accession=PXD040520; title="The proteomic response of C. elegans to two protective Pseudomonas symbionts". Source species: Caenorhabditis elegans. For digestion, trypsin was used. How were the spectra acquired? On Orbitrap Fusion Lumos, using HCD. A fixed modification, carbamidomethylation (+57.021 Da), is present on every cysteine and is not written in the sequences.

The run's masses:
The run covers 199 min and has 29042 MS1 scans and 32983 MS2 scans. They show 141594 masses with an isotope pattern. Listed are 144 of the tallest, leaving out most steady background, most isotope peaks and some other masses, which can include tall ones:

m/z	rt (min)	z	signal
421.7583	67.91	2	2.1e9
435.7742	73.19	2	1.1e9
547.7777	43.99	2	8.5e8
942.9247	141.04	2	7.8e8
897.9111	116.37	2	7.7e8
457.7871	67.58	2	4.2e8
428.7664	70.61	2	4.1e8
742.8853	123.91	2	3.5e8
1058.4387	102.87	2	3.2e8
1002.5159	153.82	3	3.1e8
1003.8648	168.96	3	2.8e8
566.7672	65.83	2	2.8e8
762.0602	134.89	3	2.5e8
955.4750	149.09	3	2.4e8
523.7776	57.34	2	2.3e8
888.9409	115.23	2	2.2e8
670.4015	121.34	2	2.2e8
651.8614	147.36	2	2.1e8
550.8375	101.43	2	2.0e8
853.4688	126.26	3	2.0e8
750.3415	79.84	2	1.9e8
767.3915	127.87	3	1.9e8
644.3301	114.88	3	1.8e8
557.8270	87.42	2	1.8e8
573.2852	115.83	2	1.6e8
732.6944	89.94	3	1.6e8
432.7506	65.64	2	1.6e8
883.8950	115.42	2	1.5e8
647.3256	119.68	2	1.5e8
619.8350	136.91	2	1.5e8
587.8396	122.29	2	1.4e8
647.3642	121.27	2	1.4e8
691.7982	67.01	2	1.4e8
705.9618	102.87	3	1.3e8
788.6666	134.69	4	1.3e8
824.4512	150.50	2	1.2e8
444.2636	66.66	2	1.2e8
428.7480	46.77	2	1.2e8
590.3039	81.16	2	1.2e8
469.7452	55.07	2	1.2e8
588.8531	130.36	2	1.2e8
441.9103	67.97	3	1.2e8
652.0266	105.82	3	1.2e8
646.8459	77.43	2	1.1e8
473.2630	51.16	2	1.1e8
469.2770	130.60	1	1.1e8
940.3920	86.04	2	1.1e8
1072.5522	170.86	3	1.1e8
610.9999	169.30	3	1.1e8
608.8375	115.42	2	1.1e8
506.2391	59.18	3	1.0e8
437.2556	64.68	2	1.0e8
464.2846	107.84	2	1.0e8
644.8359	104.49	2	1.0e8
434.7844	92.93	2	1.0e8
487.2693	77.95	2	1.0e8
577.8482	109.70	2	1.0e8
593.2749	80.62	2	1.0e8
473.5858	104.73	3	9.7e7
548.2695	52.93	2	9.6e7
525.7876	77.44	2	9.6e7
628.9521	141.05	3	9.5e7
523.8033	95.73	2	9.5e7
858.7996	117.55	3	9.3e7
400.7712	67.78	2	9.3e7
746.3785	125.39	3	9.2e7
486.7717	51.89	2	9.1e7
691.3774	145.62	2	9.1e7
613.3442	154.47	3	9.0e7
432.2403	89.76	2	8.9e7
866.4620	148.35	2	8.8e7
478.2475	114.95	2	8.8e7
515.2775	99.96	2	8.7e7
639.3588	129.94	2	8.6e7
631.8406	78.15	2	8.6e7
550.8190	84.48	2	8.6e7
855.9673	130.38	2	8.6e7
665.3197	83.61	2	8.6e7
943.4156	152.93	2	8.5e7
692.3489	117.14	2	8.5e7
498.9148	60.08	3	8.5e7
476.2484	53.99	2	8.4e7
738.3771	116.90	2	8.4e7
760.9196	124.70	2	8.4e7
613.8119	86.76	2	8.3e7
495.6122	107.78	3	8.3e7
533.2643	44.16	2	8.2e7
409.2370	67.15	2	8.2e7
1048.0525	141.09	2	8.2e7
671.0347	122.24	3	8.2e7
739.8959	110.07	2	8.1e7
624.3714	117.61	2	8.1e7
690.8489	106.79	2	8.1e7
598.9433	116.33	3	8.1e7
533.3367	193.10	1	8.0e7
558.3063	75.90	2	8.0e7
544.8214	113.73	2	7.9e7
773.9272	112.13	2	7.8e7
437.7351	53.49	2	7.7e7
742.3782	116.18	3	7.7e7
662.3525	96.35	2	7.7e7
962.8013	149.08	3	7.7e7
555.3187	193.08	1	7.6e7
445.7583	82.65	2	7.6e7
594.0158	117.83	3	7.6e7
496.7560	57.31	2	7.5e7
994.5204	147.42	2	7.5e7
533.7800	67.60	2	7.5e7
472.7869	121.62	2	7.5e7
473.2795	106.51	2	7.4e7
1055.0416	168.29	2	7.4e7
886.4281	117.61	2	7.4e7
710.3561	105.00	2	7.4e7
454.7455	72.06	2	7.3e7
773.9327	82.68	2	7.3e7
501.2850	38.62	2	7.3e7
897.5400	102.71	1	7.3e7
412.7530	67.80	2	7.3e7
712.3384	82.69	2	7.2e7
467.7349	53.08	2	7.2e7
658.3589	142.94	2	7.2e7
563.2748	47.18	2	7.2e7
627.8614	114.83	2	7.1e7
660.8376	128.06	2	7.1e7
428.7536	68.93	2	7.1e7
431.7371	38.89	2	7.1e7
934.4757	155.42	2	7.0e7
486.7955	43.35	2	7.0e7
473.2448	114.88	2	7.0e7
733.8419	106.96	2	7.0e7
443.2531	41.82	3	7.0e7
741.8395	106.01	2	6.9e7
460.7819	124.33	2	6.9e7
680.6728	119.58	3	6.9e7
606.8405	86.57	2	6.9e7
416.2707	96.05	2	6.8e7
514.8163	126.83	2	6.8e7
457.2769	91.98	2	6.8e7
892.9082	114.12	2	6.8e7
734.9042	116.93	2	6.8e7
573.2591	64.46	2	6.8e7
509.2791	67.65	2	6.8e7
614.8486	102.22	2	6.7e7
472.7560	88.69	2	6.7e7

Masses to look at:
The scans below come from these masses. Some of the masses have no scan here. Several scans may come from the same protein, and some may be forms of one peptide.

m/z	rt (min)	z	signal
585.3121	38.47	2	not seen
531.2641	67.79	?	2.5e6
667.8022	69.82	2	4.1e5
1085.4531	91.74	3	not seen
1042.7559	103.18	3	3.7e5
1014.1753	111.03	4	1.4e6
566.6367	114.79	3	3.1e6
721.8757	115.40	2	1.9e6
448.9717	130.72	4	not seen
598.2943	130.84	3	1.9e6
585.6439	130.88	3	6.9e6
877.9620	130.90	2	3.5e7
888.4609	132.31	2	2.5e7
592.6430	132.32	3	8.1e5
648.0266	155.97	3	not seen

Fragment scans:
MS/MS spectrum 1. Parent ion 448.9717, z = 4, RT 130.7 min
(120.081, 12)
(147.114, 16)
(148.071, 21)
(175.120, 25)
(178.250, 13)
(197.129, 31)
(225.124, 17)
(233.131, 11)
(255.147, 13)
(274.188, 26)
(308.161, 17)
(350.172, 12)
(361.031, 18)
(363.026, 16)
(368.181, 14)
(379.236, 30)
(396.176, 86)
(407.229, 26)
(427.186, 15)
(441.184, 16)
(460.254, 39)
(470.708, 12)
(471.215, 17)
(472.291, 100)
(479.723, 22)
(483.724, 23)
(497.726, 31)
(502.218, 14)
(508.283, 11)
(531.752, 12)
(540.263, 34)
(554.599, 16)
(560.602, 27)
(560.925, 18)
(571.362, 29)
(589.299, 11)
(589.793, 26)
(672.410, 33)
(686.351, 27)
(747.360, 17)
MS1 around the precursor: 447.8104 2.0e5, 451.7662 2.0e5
Sequence: LGESDIVIELPEGEVR, carrying a calcium ion in place of two protons (+37.947 Da) at an undetermined site, very likely
Matched peaks:
175.120 → y_1
274.188 → y_2
460.254 → y_4
589.299 → y_5
686.351 → y_6
540.263 → y_9²⁺
589.793 → y_10²⁺
747.360 → y_13²⁺
502.218 → b_5

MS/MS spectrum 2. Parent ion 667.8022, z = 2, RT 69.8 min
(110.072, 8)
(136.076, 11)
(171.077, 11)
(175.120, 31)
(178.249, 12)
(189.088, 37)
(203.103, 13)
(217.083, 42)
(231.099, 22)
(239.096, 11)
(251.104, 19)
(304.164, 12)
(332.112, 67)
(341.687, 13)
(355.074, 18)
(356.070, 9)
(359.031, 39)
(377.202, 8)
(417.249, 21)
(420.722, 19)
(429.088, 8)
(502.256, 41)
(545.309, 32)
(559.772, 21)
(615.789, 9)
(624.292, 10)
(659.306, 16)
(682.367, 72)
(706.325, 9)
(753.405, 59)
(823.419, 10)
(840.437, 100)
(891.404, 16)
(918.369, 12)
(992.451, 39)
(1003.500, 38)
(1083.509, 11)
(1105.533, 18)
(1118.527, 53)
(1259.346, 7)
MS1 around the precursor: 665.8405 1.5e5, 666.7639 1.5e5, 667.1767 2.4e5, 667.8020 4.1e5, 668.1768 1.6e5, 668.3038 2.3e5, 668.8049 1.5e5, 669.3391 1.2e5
Sequence: SEDYSAHQIER, near certain
Matched peaks:
175.120 → y_1
304.164 → y_2
417.249 → y_3
545.309 → y_4
682.367 → y_5
341.687 → y_5²⁺
753.405 → y_6
377.202 → y_6²⁺
840.437 → y_7
420.722 → y_7²⁺
1003.500 → y_8
502.256 → y_8²⁺
1118.527 → y_9
559.772 → y_9²⁺
624.292 → y_10²⁺
217.083 → b_2
332.112 → b_3
918.369 → b_8
823.419 → y_7-NH3
189.088 → a_2
251.104 → int. YS
110.072 → H immonium
136.076 → Y immonium

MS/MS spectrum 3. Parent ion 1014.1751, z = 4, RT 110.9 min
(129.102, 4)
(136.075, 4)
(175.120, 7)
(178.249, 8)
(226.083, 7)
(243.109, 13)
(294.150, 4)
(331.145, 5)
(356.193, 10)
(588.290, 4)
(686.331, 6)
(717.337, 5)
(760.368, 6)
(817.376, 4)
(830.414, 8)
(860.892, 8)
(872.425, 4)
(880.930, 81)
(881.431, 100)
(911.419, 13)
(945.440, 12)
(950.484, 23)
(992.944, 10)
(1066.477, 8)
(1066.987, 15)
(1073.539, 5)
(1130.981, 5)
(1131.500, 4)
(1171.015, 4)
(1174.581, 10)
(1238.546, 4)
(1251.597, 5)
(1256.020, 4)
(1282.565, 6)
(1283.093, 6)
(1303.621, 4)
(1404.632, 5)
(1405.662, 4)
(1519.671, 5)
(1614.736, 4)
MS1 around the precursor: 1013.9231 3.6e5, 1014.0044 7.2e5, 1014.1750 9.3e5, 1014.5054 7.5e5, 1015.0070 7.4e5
Sequence: NQLCGLCGNNDDESTNEFYTSDNTETKDIEEFHR as its M+1 isotope, very likely
Matched peaks:
175.120 → y_1
588.290 → y_4
717.337 → y_5
830.414 → y_6
945.440 → y_7
1073.539 → y_8
1174.581 → y_9
1303.621 → y_10
817.376 → y_13²⁺
860.892 → y_14²⁺
911.419 → y_15²⁺
992.944 → y_16²⁺
1066.477 → y_17²⁺
1238.546 → y_20²⁺
243.109 → b_2
356.193 → b_3
686.331 → b_6
226.083 → b_2-NH3
331.145 → int. LCG
136.075 → Y immonium
1066.987 → y_17²⁺+i

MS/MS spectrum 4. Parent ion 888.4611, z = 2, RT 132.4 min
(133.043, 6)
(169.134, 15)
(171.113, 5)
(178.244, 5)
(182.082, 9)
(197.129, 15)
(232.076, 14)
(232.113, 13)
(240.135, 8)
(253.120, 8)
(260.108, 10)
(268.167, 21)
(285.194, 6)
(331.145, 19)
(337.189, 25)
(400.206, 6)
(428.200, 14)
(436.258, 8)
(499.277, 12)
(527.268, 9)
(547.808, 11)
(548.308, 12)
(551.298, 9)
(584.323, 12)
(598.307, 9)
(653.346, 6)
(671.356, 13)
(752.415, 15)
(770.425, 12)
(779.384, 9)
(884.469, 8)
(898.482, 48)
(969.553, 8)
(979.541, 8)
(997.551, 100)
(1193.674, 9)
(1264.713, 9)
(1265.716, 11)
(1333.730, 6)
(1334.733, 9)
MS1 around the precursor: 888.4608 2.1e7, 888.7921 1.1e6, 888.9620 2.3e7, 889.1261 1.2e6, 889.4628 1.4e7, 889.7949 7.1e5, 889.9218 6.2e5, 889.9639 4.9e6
Sequence: ISFVHSVQVPVACVAY, near certain
Matched peaks:
182.082 → y_1
253.120 → y_2
779.384 → y_7
584.323 → b_5
671.356 → b_6
770.425 → b_7
898.482 → b_8
997.551 → b_9
499.277 → b_9²⁺
547.808 → b_10²⁺
1193.674 → b_11
1264.713 → b_12
653.346 → b_6-H2O
752.415 → b_7-H2O
979.541 → b_9-H2O
969.553 → a_9
169.134 → int. VP-CO
171.113 → int. VA
197.129 → int. VP
232.076 → int. AC
232.113 → int. CV-CO
260.108 → int. CV
268.167 → int. PVA
331.145 → int. VAC
428.200 → int. PVAC
527.268 → int. PVACV
598.307 → int. PVACVA
133.043 → C(cam) immonium
548.308 → b_10²⁺+i
1265.716 → b_12+i

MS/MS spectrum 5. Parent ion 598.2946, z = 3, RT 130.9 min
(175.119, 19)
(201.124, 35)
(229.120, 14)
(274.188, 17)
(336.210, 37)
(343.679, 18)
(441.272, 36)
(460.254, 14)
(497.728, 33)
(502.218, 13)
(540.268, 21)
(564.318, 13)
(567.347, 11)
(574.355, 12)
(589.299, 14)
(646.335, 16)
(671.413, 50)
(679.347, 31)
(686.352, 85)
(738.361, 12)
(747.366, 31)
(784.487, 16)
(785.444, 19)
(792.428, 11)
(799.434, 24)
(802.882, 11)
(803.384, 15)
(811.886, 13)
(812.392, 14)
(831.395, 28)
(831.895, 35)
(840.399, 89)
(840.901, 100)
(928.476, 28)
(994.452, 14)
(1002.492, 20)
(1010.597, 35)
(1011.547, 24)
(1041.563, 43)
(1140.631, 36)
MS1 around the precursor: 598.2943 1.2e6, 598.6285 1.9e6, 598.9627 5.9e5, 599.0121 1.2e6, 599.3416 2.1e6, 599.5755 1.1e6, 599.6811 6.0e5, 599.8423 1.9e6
Sequence: unknown

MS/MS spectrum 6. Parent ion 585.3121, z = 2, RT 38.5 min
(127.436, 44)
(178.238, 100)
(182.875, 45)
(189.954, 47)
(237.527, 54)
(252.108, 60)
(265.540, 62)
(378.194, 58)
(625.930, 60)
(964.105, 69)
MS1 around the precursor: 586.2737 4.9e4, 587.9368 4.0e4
Sequence: HNHALEAHLK, toss-up
Matched peaks:
252.108 → b_2

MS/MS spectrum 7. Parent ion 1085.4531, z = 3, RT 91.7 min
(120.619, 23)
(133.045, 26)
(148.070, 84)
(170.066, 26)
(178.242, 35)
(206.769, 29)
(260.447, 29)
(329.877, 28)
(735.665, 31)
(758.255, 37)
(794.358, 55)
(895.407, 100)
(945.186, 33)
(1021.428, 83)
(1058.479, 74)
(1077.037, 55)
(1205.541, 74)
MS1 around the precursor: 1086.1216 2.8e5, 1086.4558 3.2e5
Sequence: KNQLCGLCGNNDDESTNEFYTSDNTETK, toss-up
Matched peaks:
794.358 → y_7
895.407 → y_8
1058.479 → y_9
1205.541 → y_10

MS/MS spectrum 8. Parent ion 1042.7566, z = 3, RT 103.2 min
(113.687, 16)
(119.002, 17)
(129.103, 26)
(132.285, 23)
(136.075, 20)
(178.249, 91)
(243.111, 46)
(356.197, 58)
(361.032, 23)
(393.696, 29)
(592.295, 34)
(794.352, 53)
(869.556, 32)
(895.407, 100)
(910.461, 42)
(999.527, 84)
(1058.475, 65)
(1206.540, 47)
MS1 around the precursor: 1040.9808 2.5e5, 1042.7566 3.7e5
Sequence: NQLCGLCGNNDDESTNEFYTSDNTETK, toss-up
Matched peaks:
592.295 → y_5
794.352 → y_7
895.407 → y_8
1058.475 → y_9
243.111 → b_2
356.197 → b_3
129.103 → y_1-H2O
136.075 → Y immonium

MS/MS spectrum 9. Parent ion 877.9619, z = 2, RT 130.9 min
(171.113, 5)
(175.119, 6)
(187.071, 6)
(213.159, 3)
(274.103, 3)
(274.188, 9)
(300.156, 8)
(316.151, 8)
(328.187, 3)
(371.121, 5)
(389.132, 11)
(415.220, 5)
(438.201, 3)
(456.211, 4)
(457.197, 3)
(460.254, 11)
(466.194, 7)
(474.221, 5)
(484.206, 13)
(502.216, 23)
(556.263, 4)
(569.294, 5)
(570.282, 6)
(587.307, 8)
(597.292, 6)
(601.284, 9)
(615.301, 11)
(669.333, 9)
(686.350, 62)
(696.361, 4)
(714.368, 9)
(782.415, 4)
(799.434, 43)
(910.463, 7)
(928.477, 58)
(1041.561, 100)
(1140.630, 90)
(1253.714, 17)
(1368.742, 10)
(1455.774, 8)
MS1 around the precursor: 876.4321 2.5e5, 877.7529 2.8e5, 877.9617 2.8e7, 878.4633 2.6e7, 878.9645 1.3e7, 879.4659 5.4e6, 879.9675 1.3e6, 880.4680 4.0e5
Compared with scan 1, this peptide measures about 37.95 Da lighter. Shared peaks include that scan's b_5, y_1, y_2, y_4 and y_6.
Sequence: LGESDIVIELPEGEVR, near certain
Matched peaks:
175.119 → y_1
274.188 → y_2
460.254 → y_4
686.350 → y_6
799.434 → y_7
928.477 → y_8
1041.561 → y_9
1140.630 → y_10
1253.714 → y_11
1368.742 → y_12
1455.774 → y_13
171.113 → b_2
300.156 → b_3
502.216 → b_5
615.301 → b_6
714.368 → b_7
910.463 → y_8-H2O
484.206 → b_5-H2O
597.292 → b_6-H2O
696.361 → b_7-H2O
474.221 → a_5
587.307 → a_6
187.071 → int. GE
213.159 → int. IV
274.103 → int. GES
316.151 → int. SDI
328.187 → int. DIV
389.132 → int. GESD
415.220 → int. SDIV

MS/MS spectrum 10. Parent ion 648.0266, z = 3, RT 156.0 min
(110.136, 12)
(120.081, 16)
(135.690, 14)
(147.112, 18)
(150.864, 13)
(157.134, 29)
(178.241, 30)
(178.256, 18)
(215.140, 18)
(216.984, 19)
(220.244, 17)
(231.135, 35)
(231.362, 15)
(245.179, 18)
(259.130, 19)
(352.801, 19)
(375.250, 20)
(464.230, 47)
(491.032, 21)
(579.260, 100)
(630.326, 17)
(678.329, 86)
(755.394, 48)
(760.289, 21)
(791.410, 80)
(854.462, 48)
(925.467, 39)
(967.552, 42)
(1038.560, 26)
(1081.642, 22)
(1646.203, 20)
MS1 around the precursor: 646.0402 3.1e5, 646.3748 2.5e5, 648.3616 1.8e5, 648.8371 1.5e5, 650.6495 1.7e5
Sequence: not identified

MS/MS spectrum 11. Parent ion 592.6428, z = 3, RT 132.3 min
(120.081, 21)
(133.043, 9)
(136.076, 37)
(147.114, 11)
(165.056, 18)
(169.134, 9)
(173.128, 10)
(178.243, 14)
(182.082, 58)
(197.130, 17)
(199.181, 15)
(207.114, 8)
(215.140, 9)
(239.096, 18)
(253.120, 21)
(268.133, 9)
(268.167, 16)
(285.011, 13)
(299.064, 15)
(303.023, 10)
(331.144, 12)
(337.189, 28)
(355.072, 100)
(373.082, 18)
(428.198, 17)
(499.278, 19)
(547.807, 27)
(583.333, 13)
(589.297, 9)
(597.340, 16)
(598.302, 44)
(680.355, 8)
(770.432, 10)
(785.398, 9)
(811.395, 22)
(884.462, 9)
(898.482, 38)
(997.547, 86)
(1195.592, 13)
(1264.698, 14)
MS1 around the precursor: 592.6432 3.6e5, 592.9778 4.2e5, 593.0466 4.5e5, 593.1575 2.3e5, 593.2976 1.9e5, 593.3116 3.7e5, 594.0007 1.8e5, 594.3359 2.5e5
The same neutral mass as scan 4, at another charge and at about the same time. The peaks in common include scan 4's b_7, b_8, b_9, b_9²⁺, b_10²⁺, b_12, y_1 and y_2.
Sequence: ISFVHSVQVPVACVAY, near certain
Matched peaks:
182.082 → y_1
253.120 → y_2
770.432 → b_7
898.482 → b_8
997.547 → b_9
499.278 → b_9²⁺
547.807 → b_10²⁺
597.340 → b_11²⁺
1264.698 → b_12
173.128 → a_2
169.134 → int. VP-CO
197.130 → int. VP
268.167 → int. PVA
331.144 → int. VAC
428.198 → int. PVAC
598.302 → int. PVACVA
120.081 → F immonium
133.043 → C(cam) immonium
136.076 → Y immonium

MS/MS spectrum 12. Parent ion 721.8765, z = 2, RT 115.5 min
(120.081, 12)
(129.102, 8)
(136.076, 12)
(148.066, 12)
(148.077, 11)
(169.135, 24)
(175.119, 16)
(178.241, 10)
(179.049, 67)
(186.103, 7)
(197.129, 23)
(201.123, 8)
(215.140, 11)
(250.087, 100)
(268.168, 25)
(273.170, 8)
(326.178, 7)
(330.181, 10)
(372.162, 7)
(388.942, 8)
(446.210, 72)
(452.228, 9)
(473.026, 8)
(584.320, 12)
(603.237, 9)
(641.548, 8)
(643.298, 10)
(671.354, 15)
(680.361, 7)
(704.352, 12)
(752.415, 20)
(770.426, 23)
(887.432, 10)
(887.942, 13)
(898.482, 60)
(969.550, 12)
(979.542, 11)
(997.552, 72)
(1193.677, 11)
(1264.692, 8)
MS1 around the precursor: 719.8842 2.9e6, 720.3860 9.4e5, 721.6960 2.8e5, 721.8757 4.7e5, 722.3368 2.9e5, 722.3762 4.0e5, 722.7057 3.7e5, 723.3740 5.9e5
Relative to scan 11, this peptide measures about 333.17 Da lighter. Shared peaks include that scan's b_7, b_8 and b_9.
Sequence: ISFVHSVQVPVAC, near certain
Matched peaks:
179.049 → y_1
250.087 → y_2
446.210 → y_4
201.123 → b_2
584.320 → b_5
671.354 → b_6
770.426 → b_7
898.482 → b_8
997.552 → b_9
1193.677 → b_11
330.181 → b_3-H2O
752.415 → b_7-H2O
979.542 → b_9-H2O
969.550 → a_9
169.135 → int. VP-CO
197.129 → int. VP
268.168 → int. PVA
452.228 → int. HSVQ
120.081 → F immonium

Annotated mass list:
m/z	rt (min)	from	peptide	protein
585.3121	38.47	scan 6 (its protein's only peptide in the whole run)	HNHALEAHLK (uncertain)	dpy-27, if the peptide is right (rests on one peptide)
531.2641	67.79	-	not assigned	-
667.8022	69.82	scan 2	SEDYSAHQIER	vit-1
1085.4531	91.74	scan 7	KNQLCGLCGNNDDESTNEFYTSDNTETK (uncertain)	vit-1, if the peptide is right
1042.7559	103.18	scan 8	NQLCGLCGNNDDESTNEFYTSDNTETK (uncertain)	vit-1, if the peptide is right
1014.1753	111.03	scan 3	NQLCGLCGNNDDESTNEFYTSDNTETKDIEEFHR as its M+1 isotope	vit-1
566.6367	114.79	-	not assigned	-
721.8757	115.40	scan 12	ISFVHSVQVPVAC	vit-1
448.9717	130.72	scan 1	LGESDIVIELPEGEVR + a calcium ion in place of two protons (+37.947 Da) (site open)	vit-1
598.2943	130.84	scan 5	not assigned	-
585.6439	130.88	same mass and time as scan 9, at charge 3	LGESDIVIELPEGEVR	vit-1
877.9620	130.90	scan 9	LGESDIVIELPEGEVR	vit-1
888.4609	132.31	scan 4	ISFVHSVQVPVACVAY	vit-1
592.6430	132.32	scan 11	ISFVHSVQVPVACVAY	vit-1
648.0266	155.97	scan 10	not assigned	-

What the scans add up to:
- Scans 1, 2, 3, 4, 9, 11 and 12: 5 peptides of Vitellogenin-1 (vit-1, P55155). These scans cover residues 1393-1419, 1436-1469 and 1601-1616 of its 1616 residues. Scans 7 and 8 may belong here too.